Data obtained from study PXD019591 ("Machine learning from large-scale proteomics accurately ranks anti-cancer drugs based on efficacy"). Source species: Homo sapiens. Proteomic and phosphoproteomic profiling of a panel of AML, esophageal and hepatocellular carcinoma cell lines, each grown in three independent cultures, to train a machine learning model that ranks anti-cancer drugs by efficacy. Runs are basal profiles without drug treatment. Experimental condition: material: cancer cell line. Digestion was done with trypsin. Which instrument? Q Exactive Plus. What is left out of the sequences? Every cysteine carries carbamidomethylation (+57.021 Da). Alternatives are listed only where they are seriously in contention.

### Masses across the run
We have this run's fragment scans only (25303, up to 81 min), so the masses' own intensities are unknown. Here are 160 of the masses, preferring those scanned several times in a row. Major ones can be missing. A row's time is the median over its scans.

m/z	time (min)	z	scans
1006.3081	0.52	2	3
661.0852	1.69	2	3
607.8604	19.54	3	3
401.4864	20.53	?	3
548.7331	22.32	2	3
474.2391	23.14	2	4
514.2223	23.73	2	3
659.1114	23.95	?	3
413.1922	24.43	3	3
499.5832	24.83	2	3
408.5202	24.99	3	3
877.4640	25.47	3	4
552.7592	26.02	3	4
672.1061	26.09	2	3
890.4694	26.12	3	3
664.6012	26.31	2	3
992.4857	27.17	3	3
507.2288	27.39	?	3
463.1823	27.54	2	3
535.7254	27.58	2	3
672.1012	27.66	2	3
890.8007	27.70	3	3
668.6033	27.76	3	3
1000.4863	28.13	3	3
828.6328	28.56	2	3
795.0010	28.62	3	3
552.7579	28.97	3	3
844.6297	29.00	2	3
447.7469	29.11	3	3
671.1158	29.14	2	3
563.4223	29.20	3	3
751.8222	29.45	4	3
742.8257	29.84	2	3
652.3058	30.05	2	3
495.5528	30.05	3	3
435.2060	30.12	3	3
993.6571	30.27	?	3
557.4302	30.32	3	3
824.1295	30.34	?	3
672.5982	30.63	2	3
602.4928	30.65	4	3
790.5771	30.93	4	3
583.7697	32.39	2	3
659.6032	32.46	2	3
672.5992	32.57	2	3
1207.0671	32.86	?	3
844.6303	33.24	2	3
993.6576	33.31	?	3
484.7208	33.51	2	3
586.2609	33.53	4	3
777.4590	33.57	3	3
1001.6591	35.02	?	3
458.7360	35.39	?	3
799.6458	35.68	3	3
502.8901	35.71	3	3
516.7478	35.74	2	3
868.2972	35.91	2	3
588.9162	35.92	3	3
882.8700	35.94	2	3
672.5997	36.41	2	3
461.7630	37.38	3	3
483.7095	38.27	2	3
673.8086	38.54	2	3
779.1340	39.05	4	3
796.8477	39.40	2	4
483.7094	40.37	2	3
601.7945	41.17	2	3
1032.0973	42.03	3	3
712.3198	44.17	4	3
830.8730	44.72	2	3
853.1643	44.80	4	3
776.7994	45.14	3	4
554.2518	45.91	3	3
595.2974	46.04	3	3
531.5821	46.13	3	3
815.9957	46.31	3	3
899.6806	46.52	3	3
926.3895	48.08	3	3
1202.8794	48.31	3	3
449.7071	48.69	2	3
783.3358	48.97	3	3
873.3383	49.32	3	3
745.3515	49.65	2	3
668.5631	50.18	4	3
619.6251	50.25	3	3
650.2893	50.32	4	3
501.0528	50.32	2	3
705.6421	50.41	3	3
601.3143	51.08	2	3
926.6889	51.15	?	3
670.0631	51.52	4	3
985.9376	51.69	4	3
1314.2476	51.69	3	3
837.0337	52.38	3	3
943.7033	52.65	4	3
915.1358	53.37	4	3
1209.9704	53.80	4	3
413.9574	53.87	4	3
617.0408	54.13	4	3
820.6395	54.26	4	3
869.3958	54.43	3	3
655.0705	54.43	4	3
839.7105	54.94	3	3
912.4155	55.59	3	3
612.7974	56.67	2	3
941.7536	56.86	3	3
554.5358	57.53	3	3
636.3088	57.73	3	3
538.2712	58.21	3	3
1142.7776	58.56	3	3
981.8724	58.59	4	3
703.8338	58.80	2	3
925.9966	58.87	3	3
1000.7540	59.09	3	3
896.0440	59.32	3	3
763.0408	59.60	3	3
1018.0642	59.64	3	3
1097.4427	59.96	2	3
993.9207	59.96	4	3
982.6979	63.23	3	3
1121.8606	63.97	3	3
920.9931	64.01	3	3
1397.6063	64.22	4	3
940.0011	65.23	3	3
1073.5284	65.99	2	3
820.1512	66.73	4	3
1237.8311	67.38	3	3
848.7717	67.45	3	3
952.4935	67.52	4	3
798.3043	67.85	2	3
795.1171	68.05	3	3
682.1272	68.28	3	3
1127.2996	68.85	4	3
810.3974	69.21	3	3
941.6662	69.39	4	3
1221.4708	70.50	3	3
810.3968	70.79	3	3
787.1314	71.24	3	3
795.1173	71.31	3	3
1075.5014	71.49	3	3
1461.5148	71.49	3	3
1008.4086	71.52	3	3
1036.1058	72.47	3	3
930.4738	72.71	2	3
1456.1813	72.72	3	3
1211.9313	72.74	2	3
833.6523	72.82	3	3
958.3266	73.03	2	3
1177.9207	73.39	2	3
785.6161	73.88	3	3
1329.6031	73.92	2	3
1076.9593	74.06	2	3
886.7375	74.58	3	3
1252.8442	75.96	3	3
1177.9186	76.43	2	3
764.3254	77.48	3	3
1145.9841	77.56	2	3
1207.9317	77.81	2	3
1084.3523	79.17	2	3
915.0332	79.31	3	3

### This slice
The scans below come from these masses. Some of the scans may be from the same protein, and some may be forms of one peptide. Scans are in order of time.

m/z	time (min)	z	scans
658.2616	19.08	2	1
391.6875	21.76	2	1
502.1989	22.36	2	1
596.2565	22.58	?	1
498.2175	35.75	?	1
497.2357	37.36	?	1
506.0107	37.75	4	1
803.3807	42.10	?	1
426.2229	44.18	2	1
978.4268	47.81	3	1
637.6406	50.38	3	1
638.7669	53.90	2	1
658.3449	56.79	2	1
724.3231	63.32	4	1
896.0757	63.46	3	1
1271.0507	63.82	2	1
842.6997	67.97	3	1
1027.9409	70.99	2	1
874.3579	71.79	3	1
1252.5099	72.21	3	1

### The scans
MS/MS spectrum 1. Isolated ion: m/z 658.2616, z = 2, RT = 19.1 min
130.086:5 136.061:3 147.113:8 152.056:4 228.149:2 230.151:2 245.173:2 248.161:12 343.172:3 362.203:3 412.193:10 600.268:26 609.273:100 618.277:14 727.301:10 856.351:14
Candidate peptides:
1) RADS[Phospho]GEEENTK, very high
Fragment assignments: y1 = 147.113, y2 = 248.161, y3 = 362.203, b2 = 228.149, b3 = 343.172, y1-NH3 = 130.086, y2-H2O = 230.151, b4-H3PO4 = 412.193, b7-H3PO4 = 727.301, b8-H3PO4 = 856.351, precursor-H3PO4^2 = 609.273

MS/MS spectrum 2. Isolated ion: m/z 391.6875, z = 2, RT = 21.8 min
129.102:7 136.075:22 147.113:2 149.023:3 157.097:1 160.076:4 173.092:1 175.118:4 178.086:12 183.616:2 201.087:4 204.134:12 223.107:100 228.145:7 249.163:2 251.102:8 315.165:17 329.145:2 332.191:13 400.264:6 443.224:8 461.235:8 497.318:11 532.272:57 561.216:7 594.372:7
Candidate peptides:
1) AEYSQGK, low
Fragment assignments: y1 = 147.113, y2 = 204.134, y3 = 332.191, b2 = 201.087, y1-H2O = 129.102, y3-NH3 = 315.165, a2 = 173.092, Y immonium = 136.075

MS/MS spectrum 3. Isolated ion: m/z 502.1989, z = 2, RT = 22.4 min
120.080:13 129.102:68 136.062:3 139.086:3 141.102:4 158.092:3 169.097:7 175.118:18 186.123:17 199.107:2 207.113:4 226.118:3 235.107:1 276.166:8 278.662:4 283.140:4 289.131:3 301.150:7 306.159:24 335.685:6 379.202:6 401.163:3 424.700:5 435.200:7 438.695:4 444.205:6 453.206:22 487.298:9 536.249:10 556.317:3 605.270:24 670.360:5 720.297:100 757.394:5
Candidate peptides:
1) GKDS[Phospho]TEMR, very high
Fragment assignments: y1 = 175.118, y2 = 306.159, y3 = 435.200, y4 = 536.249, b2 = 186.123, b3 = 301.150, y1-NH3 = 158.092, y2-NH3 = 289.131, y5-H3PO4 = 605.270, y6-H3PO4 = 720.297, y7-H3PO4^2 = 424.700, b2-NH3 = 169.097, b3-H2O = 283.140, precursor-H3PO4^2 = 453.206

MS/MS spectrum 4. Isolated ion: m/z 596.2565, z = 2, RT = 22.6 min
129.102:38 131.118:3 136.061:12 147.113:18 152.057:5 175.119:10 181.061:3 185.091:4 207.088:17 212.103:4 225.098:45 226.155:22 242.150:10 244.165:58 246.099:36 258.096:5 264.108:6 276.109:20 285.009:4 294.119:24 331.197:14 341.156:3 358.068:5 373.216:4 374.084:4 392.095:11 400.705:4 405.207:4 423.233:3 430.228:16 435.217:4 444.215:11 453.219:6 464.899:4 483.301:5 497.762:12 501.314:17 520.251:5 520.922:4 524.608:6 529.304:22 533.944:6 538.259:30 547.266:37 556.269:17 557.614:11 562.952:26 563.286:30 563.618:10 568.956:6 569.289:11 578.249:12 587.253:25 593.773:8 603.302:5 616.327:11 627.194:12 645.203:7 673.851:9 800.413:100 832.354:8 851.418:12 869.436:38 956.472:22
Candidate peptides:
1) HSS[Phospho]PSSPTSPK, very high
Fragment assignments: y1 = 147.113, y2 = 244.165, y3 = 331.197, y5 = 529.304, y6 = 616.327, y8 = 800.413, y8^2 = 400.705, b2 = 225.098, b3 = 392.095, y1-H2O = 129.102, y2-H2O = 226.155, y9-H3PO4 = 869.436, y9-H3PO4^2 = 435.217, y10-H3PO4 = 956.472, b2-H2O = 207.088, b3-H3PO4 = 294.119, b3-H2O = 374.084, b6-H2O = 645.203, precursor-H3PO4^2 = 547.266, precursor-H2O^2 = 587.253, PS internal = 185.091

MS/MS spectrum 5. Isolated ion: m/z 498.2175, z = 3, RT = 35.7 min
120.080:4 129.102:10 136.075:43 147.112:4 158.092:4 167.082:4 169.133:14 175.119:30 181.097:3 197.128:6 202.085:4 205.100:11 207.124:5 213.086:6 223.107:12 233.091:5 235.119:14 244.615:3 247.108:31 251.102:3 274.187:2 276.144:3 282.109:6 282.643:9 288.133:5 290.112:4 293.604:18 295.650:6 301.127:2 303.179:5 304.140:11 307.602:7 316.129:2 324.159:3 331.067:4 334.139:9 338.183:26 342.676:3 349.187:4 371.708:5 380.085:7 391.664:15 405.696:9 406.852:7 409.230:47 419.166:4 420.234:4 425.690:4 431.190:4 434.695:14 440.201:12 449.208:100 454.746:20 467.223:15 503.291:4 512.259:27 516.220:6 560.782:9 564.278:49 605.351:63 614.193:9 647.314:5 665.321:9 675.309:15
Candidate peptides:
1) [Gln->pyro-Glu]-QYPDS[Phospho]PHPVPHR, high
Fragment assignments: y1 = 175.119, y3 = 409.230, y5 = 605.351, y5^2 = 303.179, y6^2 = 371.708, y7^2 = 420.234, y10^3 = 406.852, y1-NH3 = 158.092, y8-H3PO4^2 = 454.746, y9-H3PO4^2 = 512.259, y10-H3PO4^2 = 560.782, a2 = 247.108, PDS[Phospho] internal = 380.085, PDS[Phospho]PH internal = 614.193, Y immonium = 136.075

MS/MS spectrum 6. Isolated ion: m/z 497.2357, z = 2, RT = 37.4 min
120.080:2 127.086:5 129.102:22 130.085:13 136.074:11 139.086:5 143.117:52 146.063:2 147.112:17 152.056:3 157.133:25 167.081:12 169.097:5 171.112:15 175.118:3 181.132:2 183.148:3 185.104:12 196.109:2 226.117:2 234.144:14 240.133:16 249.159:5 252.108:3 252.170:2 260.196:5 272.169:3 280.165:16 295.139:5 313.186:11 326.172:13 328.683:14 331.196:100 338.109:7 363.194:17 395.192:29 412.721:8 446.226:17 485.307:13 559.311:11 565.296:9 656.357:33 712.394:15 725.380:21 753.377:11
Candidate peptides:
1) AVS[Phospho]PLDPSK, very high
Fragment assignments: y1 = 147.112, y2 = 234.144, y3 = 331.196, y4 = 446.226, y5 = 559.311, y6 = 656.357, y6^2 = 328.683, b2 = 171.112, b3 = 338.109, y1-H2O = 129.102, y1-NH3 = 130.085, y3-H2O = 313.186, y7-H3PO4 = 725.380, y7-H3PO4^2 = 363.194, b3-H3PO4 = 240.133, b6-H3PO4 = 565.296, a2 = 143.117, PLD internal = 326.172

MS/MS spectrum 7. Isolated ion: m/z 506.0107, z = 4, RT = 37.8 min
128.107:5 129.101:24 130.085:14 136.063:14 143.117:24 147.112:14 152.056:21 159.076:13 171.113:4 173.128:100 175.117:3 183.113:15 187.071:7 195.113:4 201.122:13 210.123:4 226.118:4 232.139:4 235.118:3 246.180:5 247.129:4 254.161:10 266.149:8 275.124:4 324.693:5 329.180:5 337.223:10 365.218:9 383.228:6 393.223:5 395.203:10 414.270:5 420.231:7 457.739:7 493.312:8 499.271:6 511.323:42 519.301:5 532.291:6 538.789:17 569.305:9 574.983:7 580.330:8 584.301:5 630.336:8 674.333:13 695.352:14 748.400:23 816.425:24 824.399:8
Candidate peptides:
1) SLQVPRPS[Phospho]PGHHHPPAVK, very high
Fragment assignments: y1 = 147.112, y2 = 246.180, y4 = 414.270, y5 = 511.323, y6^2 = 324.693, y7^2 = 393.223, y10^2 = 538.789, b2 = 201.122, b3 = 329.180, y1-H2O = 129.101, y1-NH3 = 130.085, y14-H3PO4^2 = 748.400, b2-H2O = 183.113, a2 = 173.128, AV-CO internal = 143.117, AV internal = 171.113, PP internal = 195.113, HP internal = 235.118, HH-CO internal = 247.129, PR internal = 254.161, PPA internal = 266.149, HH internal = 275.124, PPAV internal = 365.218

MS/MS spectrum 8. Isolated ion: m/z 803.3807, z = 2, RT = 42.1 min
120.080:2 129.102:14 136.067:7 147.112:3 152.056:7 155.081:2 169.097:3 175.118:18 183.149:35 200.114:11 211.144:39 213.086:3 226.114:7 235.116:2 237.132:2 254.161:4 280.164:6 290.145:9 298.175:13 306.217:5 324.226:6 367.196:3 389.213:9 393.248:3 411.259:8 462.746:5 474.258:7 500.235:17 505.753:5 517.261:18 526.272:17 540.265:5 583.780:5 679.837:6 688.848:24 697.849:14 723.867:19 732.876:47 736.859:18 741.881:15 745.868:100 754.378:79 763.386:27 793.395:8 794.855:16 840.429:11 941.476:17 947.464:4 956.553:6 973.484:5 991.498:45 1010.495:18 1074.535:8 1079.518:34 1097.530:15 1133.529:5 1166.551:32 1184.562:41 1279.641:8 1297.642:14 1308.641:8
Candidate peptides:
1) LPISSS[Phospho]TSNLHVDR, high
Fragment assignments: y1 = 175.118, y2 = 290.145, y3 = 389.213, y4 = 526.272, y7 = 840.429, y8 = 941.476, b2 = 211.144, b3 = 324.226, b4 = 411.259, y9-H3PO4 = 1010.495, y9-H3PO4^2 = 505.753, y10-H3PO4 = 1097.530, y11-H3PO4 = 1184.562, y12-H3PO4 = 1297.642, y13-H3PO4^2 = 697.849, b3-H2O = 306.217, b4-H2O = 393.248, a2 = 183.149, PIS-H2O internal = 280.164, PIS internal = 298.175

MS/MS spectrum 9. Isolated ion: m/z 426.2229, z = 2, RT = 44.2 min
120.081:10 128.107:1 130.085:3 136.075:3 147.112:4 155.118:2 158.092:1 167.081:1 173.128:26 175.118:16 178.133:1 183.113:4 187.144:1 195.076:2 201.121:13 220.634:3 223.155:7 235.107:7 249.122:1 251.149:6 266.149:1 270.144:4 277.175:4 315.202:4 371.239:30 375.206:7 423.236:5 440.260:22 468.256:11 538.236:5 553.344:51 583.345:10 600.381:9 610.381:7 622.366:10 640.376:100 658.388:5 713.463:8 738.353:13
Candidate peptides: unidentified

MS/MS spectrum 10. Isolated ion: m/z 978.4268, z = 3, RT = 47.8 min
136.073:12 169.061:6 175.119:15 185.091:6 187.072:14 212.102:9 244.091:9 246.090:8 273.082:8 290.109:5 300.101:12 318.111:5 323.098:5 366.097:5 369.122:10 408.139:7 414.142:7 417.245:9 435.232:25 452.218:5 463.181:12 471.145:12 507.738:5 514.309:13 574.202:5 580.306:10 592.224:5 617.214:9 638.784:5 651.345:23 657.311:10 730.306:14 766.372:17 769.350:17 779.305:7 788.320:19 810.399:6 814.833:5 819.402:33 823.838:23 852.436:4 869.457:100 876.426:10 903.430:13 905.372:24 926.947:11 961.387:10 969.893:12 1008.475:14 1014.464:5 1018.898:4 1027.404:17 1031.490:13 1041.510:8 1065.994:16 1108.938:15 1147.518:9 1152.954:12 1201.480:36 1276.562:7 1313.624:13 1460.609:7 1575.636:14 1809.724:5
Candidate peptides:
1) [Carbamyl]-NDQDTWDYTNPNLSGQGDPGSNPNKR, very low
Fragment assignments: y1 = 175.119, y4 = 514.309, y8 = 869.457, y8^2 = 435.232, y10 = 1041.510, y13 = 1313.624, y13^2 = 657.311, y16^2 = 819.402, y17^2 = 876.426, y18^2 = 926.947, y19^2 = 1008.475, y20^2 = 1065.994, b2 = 273.082, b5 = 617.214, y8-NH3 = 852.436, y16-H2O^2 = 810.399, Y immonium = 136.073

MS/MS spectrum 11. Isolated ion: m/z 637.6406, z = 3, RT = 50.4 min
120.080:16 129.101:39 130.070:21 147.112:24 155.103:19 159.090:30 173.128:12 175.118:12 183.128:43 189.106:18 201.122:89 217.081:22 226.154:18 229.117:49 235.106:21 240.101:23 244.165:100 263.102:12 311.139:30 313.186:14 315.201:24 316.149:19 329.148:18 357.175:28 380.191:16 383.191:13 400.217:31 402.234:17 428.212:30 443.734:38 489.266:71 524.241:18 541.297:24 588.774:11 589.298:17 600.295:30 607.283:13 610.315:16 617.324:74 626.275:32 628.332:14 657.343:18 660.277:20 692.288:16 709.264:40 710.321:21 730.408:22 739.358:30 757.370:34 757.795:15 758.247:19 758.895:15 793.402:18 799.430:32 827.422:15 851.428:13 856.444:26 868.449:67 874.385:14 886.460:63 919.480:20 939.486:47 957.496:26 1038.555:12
Candidate peptides:
1) VEQALSEVASS[Phospho]LQSSAPK, high
Fragment assignments: y1 = 147.112, y2 = 244.165, y3 = 315.201, y4 = 402.234, y5 = 489.266, y6 = 617.324, y7 = 730.408, b2 = 229.117, b3 = 357.175, b4 = 428.212, b5 = 541.297, b6 = 628.332, b7 = 757.370, b8 = 856.444, y1-H2O = 129.101, y2-H2O = 226.154, y6-NH3 = 600.295, y8-H3PO4 = 799.430, y8-H3PO4^2 = 400.217, y9-H3PO4 = 886.460, y9-H3PO4^2 = 443.734, y10-H3PO4 = 957.496, b6-H2O = 610.315, b7-H2O = 739.358, a2 = 201.122, SE internal = 217.081, QAL internal = 313.186, SEV internal = 316.149, EQA internal = 329.148

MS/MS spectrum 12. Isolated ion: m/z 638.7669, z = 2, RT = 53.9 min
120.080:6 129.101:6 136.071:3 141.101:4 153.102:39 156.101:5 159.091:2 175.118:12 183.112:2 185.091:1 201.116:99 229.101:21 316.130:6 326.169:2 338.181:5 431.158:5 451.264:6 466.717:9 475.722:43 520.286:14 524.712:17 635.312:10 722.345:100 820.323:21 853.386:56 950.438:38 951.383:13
Candidate peptides:
1) DIPMSDS[Phospho]LYR, very high
Fragment assignments: y1 = 175.118, y2 = 338.181, y3 = 451.264, y6 = 820.323, y8^2 = 524.712, b3 = 326.169, y4-H3PO4 = 520.286, y5-H3PO4 = 635.312, y6-H3PO4 = 722.345, y7-H3PO4 = 853.386, y8-H3PO4 = 950.438, y8-H3PO4^2 = 475.722, PM internal = 229.101, PMS internal = 316.130, PMSD internal = 431.158

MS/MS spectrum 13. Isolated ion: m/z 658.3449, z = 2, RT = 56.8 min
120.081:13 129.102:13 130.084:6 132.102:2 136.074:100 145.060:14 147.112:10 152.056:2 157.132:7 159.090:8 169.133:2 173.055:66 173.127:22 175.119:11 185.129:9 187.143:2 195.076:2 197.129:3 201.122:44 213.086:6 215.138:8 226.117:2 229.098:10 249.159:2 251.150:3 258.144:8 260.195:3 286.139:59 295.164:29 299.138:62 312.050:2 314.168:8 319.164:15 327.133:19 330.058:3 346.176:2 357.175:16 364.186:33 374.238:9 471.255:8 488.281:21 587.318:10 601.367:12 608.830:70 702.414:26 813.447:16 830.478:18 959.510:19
Candidate peptides:
1) [Carbamyl]-ELAEQTLNNIK, high
Fragment assignments: y1 = 147.112, y2 = 260.195, y3 = 374.238, y4 = 488.281, y5 = 601.367, y6 = 702.414, y7 = 830.478, y8 = 959.510, b1 = 173.055, b2 = 286.139, b3 = 357.175, y1-H2O = 129.102, y1-NH3 = 130.084, y4-NH3 = 471.255, y7-NH3 = 813.447, a1 = 145.060, a2 = 258.144, LAE internal = 314.168

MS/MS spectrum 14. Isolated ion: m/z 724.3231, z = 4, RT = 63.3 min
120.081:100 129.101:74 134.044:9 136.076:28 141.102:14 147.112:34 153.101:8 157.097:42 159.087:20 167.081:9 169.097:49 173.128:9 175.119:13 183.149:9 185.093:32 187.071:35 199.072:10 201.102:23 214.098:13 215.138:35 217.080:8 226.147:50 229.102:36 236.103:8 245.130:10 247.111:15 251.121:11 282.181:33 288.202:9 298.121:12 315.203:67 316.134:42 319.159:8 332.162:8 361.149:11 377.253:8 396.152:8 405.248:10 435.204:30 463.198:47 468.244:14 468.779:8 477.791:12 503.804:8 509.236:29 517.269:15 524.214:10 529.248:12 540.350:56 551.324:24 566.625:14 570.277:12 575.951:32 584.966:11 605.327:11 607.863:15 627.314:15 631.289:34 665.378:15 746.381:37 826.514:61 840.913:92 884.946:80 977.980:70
Candidate peptides:
1) SPMFPALGEAS[Phospho]S[Phospho]DDDLFQSAKPKPAK, high
Fragment assignments: y1 = 147.112, y3 = 315.203, y5 = 540.350, y8 = 826.514, y9^2 = 477.791, y10^2 = 551.324, y11^2 = 607.863, y12^2 = 665.378, b2 = 185.093, b3 = 316.134, b4 = 463.198, b6 = 631.289, y1-H2O = 129.101, y8-NH3^2 = 405.248, y9-H2O^2 = 468.779, b2-H2O = 167.081, b3-H2O = 298.121, a2 = 157.097, a4 = 435.204, PAL internal = 282.181, PALGE internal = 468.244, F immonium = 120.081

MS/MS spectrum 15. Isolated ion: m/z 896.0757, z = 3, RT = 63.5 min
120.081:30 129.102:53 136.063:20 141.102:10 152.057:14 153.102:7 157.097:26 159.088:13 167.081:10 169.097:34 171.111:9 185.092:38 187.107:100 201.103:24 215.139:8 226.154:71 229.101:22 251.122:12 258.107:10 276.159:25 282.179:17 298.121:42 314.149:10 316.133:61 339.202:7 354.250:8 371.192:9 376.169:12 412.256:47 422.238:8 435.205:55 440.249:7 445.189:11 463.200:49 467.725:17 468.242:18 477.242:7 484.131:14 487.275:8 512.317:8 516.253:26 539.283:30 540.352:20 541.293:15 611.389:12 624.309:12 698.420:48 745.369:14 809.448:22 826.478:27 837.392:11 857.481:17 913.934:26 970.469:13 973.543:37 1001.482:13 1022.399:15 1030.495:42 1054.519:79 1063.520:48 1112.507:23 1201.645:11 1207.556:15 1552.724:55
Relative to scan 14, the neutral mass is about 208.06 Da lighter. Recurring here: scan 14's b2, b3 and b4.
Candidate peptides:
1) SPMFPALGEASS[Phospho]DDDLFQSAKPKPA, low
2) SPMFPALGEAS[Phospho]SDDDLFQSAKPKPA, low
The doubt is over which residue is modified.
Fragment assignments (first sequence): y2 = 187.107, y4 = 412.256, y5 = 540.352, y6 = 611.389, y7 = 698.420, y8 = 826.478, y9 = 973.543, y9^2 = 487.275, y11 = 1201.645, y21^2 = 1112.507, b2 = 185.092, b3 = 316.133, b4 = 463.200, b10 = 1001.482, y2-H2O = 169.097, y8-NH3 = 809.448, y21-H3PO4^2 = 1063.520, b2-H2O = 167.081, b3-H2O = 298.121, b4-H2O = 445.189, a2 = 157.097, a4 = 435.205, LG internal = 171.111, KP internal = 226.154, PM internal = 229.101, GEA internal = 258.107, PAL internal = 282.179, PALG internal = 339.202, KPK internal = 354.250, ALGE internal = 371.192, PMF internal = 376.169, PALGE internal = 468.242, PALGEA internal = 539.283, F immonium = 120.081

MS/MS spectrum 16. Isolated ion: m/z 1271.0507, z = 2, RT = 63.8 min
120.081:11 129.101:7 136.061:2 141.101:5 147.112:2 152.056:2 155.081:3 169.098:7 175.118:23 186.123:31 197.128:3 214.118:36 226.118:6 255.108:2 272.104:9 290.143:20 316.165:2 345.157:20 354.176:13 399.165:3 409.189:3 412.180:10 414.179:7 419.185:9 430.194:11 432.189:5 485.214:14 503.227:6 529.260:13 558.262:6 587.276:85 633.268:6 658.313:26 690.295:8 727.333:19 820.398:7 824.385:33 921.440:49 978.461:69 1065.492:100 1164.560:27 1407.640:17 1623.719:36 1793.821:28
Candidate peptides:
1) NVMSAFGLTDDQVSGPPS[Phospho]APAEDR, very high
Fragment assignments: y1 = 175.118, y2 = 290.143, y3 = 419.185, y5 = 587.276, y6 = 658.313, b2 = 214.118, b3 = 345.157, b4 = 432.189, b5 = 503.227, b8 = 820.398, b9 = 921.440, y7-H3PO4 = 727.333, y8-H3PO4 = 824.385, y10-H3PO4 = 978.461, y11-H3PO4 = 1065.492, y12-H3PO4 = 1164.560, y14-H3PO4 = 1407.640, y16-H3PO4 = 1623.719, y18-H3PO4 = 1793.821, b4-H2O = 414.179, b5-H2O = 485.214, b6-NH3 = 633.268, b7-NH3 = 690.295, a2 = 186.123, AP-CO internal = 141.101, GP internal = 155.081, AP internal = 169.098, DQVS internal = 430.194, F immonium = 120.081

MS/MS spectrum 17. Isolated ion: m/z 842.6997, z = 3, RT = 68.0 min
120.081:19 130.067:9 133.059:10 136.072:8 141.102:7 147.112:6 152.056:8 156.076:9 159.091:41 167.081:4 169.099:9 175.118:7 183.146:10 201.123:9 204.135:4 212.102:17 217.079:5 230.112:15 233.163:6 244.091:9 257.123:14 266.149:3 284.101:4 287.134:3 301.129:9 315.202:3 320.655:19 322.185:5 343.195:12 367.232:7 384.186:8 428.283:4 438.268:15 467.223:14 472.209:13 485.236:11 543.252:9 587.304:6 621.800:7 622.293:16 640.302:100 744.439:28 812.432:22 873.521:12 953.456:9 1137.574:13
Candidate peptides:
1) ASALLFS[Phospho]SDEEDQWNIPASQTH, low
2) ASALLFSS[Phospho]DEEDQWNIPASQTH, low
The doubt is over which residue is modified.
Fragment assignments (first sequence): y1 = 156.076, y2 = 257.123, y4 = 472.209, y5 = 543.252, y6 = 640.302, y6^2 = 320.655, b3 = 230.112, b4 = 343.195, y6-H2O = 622.293, b3-H2O = 212.102, b5-H2O = 438.268, a4 = 315.202, DQ internal = 244.091, ASQ internal = 287.134, WN internal = 301.129, PASQ internal = 384.186, PASQT internal = 485.236, F immonium = 120.081, W immonium = 159.091

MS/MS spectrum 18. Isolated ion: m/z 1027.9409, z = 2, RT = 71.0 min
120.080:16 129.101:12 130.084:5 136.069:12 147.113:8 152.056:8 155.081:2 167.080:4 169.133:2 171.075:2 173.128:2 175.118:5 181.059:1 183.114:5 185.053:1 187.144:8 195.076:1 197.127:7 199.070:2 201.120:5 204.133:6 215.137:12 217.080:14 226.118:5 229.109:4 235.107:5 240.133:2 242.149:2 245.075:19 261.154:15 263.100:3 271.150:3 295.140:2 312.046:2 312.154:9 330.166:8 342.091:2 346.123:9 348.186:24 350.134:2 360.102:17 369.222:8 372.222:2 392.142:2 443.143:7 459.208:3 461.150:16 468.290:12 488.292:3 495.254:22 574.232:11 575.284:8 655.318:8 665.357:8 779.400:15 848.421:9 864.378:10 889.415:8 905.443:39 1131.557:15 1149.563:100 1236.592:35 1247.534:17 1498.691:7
Candidate peptides:
1) LTDEDFSPFGS[Phospho]GGGLFSGGK, very high
Fragment assignments: y1 = 147.113, y2 = 204.133, y3 = 261.154, y4 = 348.186, y5 = 495.254, y7 = 665.357, y9 = 779.400, y13 = 1247.534, b2 = 215.137, b3 = 330.166, b4 = 459.208, b5 = 574.232, y1-H2O = 129.101, y1-NH3 = 130.084, y10-H3PO4 = 848.421, y11-H3PO4 = 905.443, y13-H3PO4 = 1149.563, y13-H3PO4^2 = 575.284, y14-H3PO4 = 1236.592, y16-H3PO4 = 1498.691, b2-H2O = 197.127, b3-H2O = 312.154, a2 = 187.144, TD-H2O internal = 199.070, TD internal = 217.080, FS internal = 235.107, DE internal = 245.075, DF internal = 263.100, DED-H2O internal = 342.091, TDE internal = 346.123, DFS internal = 350.134, DED internal = 360.102, EDF internal = 392.142, TDED internal = 461.150, F immonium = 120.080

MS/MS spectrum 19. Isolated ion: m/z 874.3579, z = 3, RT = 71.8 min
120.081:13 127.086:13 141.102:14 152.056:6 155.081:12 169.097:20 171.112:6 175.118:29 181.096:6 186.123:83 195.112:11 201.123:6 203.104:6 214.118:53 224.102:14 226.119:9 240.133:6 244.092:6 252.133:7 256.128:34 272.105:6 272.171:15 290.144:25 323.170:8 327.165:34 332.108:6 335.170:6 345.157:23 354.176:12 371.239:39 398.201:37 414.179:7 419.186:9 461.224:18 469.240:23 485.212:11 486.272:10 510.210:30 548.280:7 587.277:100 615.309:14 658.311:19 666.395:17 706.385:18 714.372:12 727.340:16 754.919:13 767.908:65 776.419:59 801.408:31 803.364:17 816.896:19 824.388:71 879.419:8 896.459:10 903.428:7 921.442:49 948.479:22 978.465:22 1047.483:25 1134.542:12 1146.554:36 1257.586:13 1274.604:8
Candidate peptides:
1) NVMSAFGLT[Phospho]DDQVSGPPS[Phospho]APAEDR, very low
2) NVMSAFGLTDDQVS[Phospho]GPPS[Phospho]APAEDR, very low
3) NVMS[Phospho]AFGLTDDQVSGPPS[Phospho]APAEDR, very low
The doubt is over which residue is modified.
Fragment assignments (first sequence): y1 = 175.118, y2 = 290.144, y3 = 419.186, y5 = 587.277, y6 = 658.311, y9^2 = 510.210, b2 = 214.118, b3 = 345.157, y7-H3PO4 = 727.340, y8-H3PO4 = 824.388, y9-H3PO4 = 921.442, y9-H3PO4^2 = 461.224, y10-H3PO4 = 978.465, b4-H2O = 414.179, b5-H2O = 485.212, b8-NH3 = 803.364, b9-H3PO4 = 903.428, a2 = 186.123, GP-CO internal = 127.086, AP-CO internal = 141.102, GP internal = 155.081, AP internal = 169.097, GL internal = 171.112, PP internal = 195.112, APA internal = 240.133, DQ internal = 244.092, GPP internal = 252.133, F immonium = 120.081

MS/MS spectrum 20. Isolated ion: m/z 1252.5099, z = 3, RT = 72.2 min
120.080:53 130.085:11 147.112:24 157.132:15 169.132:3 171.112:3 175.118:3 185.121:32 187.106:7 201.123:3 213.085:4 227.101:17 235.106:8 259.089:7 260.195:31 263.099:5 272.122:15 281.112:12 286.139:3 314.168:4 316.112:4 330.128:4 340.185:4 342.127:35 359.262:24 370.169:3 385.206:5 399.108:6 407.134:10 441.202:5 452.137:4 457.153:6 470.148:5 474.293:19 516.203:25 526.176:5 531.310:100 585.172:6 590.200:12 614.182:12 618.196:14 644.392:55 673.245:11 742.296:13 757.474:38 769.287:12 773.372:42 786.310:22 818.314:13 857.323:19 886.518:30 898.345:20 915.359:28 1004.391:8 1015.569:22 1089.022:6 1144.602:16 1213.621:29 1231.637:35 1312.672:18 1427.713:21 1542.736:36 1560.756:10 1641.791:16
Candidate peptides:
1) ALENGDADEPSFS[Phospho]DPEDFVDDVS[Phospho]EEELLGDVLK, low
2) ALENGDADEPS[Phospho]FSDPEDFVDDVS[Phospho]EEELLGDVLK, low
The doubt is over which residue is modified.
Fragment assignments (first sequence): y1 = 147.112, y2 = 260.195, y3 = 359.262, y4 = 474.293, y5 = 531.310, y6 = 644.392, y7 = 757.474, y8 = 886.518, y10 = 1144.602, b3 = 314.168, b9 = 915.359, y1-NH3 = 130.085, y11-H3PO4 = 1213.621, y13-H3PO4 = 1427.713, y14-H3PO4 = 1542.736, b8-NH3 = 769.287, a2 = 157.132, LG internal = 171.112, DP internal = 213.085, EP internal = 227.101, SF internal = 235.106, EE internal = 259.089, DF internal = 263.099, GDV internal = 272.122, LGD internal = 286.139, ADE internal = 316.112, VDD internal = 330.128, DEP internal = 342.127, LGDV internal = 385.206, DPED internal = 457.153, PSFS[Phospho]D internal = 614.182, F immonium = 120.080

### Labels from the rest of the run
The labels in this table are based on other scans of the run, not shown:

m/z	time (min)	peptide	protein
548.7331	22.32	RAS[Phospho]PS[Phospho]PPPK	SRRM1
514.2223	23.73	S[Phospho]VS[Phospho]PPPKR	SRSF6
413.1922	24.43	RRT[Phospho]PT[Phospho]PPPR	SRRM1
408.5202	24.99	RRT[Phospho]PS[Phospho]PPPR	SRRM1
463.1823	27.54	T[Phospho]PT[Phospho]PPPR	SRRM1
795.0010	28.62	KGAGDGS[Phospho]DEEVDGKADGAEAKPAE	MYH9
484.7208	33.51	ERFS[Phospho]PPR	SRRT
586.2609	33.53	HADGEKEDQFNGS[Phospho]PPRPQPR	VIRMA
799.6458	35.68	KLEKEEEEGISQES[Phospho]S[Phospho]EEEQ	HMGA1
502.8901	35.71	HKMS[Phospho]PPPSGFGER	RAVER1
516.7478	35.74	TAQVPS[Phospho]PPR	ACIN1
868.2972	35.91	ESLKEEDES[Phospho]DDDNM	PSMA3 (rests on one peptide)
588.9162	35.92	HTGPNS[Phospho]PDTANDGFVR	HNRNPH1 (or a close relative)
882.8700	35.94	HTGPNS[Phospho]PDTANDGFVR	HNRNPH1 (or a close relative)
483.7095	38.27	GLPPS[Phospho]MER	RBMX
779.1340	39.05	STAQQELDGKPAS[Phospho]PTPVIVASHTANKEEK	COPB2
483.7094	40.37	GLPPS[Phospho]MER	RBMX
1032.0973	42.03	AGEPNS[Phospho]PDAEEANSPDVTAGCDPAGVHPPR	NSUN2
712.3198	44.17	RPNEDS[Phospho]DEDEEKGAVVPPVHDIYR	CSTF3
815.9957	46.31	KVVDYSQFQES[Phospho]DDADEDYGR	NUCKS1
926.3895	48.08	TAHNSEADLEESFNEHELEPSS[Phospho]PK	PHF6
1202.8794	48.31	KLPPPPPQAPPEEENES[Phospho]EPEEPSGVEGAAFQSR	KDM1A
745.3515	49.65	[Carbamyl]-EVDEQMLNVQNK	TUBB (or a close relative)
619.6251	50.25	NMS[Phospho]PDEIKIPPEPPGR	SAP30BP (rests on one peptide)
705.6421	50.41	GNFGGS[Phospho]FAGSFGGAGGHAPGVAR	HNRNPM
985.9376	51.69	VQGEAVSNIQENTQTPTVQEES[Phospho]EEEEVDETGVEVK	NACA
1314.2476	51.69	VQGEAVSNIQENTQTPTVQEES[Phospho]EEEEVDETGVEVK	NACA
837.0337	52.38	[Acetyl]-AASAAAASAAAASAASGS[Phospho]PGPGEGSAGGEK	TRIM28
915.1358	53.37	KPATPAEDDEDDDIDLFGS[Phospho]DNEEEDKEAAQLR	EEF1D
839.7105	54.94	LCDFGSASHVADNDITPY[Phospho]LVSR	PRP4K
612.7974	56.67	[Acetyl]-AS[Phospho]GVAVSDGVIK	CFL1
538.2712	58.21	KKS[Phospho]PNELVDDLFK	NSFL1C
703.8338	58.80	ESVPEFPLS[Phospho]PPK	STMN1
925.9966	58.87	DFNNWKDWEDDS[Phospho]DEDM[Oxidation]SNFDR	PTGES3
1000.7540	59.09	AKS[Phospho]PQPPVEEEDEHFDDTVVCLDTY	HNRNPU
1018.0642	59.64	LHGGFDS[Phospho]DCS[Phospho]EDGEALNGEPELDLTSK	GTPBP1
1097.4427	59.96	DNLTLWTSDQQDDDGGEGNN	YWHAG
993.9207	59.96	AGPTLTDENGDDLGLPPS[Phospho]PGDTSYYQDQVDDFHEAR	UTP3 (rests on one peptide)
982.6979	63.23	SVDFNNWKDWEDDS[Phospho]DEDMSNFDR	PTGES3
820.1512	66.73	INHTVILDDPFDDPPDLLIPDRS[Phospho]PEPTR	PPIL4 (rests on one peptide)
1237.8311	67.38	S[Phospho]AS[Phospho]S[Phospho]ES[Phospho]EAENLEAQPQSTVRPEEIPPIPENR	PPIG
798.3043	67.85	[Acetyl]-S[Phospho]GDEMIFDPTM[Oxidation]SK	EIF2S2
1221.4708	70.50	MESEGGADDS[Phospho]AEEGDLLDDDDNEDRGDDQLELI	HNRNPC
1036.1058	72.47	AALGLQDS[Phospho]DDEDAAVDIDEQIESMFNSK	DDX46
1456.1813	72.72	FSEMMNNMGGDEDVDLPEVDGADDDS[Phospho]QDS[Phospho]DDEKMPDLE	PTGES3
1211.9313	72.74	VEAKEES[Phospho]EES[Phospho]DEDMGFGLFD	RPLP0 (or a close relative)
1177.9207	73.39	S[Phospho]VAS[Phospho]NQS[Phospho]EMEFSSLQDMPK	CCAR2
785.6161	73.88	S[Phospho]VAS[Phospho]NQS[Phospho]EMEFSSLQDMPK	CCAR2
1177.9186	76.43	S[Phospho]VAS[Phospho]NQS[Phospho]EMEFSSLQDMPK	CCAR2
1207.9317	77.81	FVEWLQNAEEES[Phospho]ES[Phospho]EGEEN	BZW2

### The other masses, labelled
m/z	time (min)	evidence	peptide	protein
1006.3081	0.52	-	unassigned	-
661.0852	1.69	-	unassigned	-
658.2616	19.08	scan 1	RADS[Phospho]GEEENTK	PBDC1
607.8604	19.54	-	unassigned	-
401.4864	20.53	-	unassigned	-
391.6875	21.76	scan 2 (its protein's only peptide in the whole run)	AEYSQGK (only a guess)	PDZD2, if the peptide is right (rests on one peptide)
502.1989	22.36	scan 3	GKDS[Phospho]TEMR	KPNA2
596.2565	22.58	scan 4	HSS[Phospho]PSSPTSPK	CDK14
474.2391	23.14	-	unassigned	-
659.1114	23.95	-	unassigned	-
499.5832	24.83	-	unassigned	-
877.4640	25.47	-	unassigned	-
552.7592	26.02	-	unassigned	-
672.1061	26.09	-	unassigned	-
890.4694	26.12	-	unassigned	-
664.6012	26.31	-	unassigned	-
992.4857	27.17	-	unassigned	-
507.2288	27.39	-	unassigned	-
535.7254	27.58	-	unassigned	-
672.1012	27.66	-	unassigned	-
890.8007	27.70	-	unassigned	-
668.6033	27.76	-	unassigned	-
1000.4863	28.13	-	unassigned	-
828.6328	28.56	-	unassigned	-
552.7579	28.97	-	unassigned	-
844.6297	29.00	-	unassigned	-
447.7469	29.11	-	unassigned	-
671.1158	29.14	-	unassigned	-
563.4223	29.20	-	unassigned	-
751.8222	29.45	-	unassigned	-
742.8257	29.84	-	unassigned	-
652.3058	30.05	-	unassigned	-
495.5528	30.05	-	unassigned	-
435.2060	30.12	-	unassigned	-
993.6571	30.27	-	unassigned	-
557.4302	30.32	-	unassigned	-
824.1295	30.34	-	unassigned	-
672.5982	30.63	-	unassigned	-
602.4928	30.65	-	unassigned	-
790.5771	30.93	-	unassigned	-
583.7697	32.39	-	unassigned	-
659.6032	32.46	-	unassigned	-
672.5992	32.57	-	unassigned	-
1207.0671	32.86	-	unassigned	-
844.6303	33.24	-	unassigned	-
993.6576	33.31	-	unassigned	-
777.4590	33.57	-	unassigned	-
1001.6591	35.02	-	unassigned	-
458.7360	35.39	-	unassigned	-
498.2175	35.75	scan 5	[Gln->pyro-Glu]-QYPDS[Phospho]PHPVPHR	RPRD2
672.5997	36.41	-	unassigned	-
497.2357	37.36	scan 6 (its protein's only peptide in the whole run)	AVS[Phospho]PLDPSK	ARID5B (rests on one peptide)
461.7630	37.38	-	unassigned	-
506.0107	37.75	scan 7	SLQVPRPS[Phospho]PGHHHPPAVK	RHEX
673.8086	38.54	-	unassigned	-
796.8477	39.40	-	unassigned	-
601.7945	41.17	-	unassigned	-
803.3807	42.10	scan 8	LPISSS[Phospho]TSNLHVDR	TTC7B
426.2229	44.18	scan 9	unassigned	-
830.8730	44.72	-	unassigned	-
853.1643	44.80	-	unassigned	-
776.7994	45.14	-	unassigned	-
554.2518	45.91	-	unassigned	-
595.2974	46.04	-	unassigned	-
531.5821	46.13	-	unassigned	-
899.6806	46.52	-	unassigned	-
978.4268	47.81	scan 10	[Carbamyl]-NDQDTWDYTNPNLSGQGDPGSNPNKR (only a guess)	HNRNPL, if the peptide is right
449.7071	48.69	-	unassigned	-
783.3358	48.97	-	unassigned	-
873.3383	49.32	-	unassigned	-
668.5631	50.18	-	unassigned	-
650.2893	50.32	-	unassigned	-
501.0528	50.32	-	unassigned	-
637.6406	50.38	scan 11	VEQALSEVASS[Phospho]LQSSAPK	TTC7B
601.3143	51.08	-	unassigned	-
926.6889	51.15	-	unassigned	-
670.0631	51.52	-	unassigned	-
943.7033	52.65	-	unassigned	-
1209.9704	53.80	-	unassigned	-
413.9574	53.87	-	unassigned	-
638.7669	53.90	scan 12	DIPMSDS[Phospho]LYR	RHEX
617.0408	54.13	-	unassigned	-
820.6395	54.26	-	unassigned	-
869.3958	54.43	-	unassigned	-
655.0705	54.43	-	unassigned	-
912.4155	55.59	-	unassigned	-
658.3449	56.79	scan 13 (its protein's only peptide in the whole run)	[Carbamyl]-ELAEQTLNNIK	DDX1 (rests on one peptide)
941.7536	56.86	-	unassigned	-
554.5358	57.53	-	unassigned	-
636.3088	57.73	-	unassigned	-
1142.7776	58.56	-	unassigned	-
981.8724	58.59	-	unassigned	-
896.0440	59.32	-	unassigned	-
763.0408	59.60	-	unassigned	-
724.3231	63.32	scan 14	SPMFPALGEAS[Phospho]S[Phospho]DDDLFQSAKPKPAK	WASHC2A (or a close relative)
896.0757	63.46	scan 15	SPMFPALGEASS[Phospho]DDDLFQSAKPKPA (site uncertain)	WASHC2A (or a close relative)
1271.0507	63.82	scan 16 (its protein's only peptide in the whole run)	NVMSAFGLTDDQVSGPPS[Phospho]APAEDR	TFG (rests on one peptide)
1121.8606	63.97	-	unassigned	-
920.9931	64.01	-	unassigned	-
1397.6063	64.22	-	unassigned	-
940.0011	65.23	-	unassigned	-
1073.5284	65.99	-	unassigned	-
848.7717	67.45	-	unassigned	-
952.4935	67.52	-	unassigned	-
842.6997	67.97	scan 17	ASALLFS[Phospho]SDEEDQWNIPASQTH (site uncertain)	WASHC2A (or a close relative)
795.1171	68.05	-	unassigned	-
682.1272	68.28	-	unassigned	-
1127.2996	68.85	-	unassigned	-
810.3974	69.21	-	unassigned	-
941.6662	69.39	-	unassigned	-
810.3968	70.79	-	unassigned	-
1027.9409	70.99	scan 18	LTDEDFSPFGS[Phospho]GGGLFSGGK	WASHC2A (or a close relative)
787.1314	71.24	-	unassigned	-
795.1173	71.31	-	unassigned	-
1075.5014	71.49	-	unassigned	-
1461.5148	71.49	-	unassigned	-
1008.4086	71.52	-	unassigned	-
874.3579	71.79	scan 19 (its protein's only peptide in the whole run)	NVMSAFGLT[Phospho]DDQVSGPPS[Phospho]APAEDR (site uncertain)	TFG (rests on one peptide)
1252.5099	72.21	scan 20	ALENGDADEPSFS[Phospho]DPEDFVDDVS[Phospho]EEELLGDVLK (site uncertain)	EIF3B
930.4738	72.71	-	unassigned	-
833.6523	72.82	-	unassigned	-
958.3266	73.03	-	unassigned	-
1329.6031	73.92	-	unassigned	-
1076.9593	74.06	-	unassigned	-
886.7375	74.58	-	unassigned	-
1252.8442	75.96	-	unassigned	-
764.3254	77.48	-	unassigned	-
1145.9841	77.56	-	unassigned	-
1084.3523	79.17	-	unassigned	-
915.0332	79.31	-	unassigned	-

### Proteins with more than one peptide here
- Scans 7 and 12: 2 peptides of Regulator of hemoglobinization and erythroid cell expansion protein (RHEX, Q6ZWK4). These scans cover residues 49-66 and 76-85 of its 172 residues.
- Scans 8 and 11: 2 peptides of Tetratricopeptide repeat protein 7B (TTC7B, Q86TV6). These scans cover residues 155-168 and 668-685 of its 843 residues.
- Scans 14, 15, 17 and 18: 4 peptides of WASH complex subunit 2A (WASHC2A, Q641Q2). These scans cover residues 346-365, 613-634 and 1169-1194 of its 1341 residues. Each could also come from a close relative.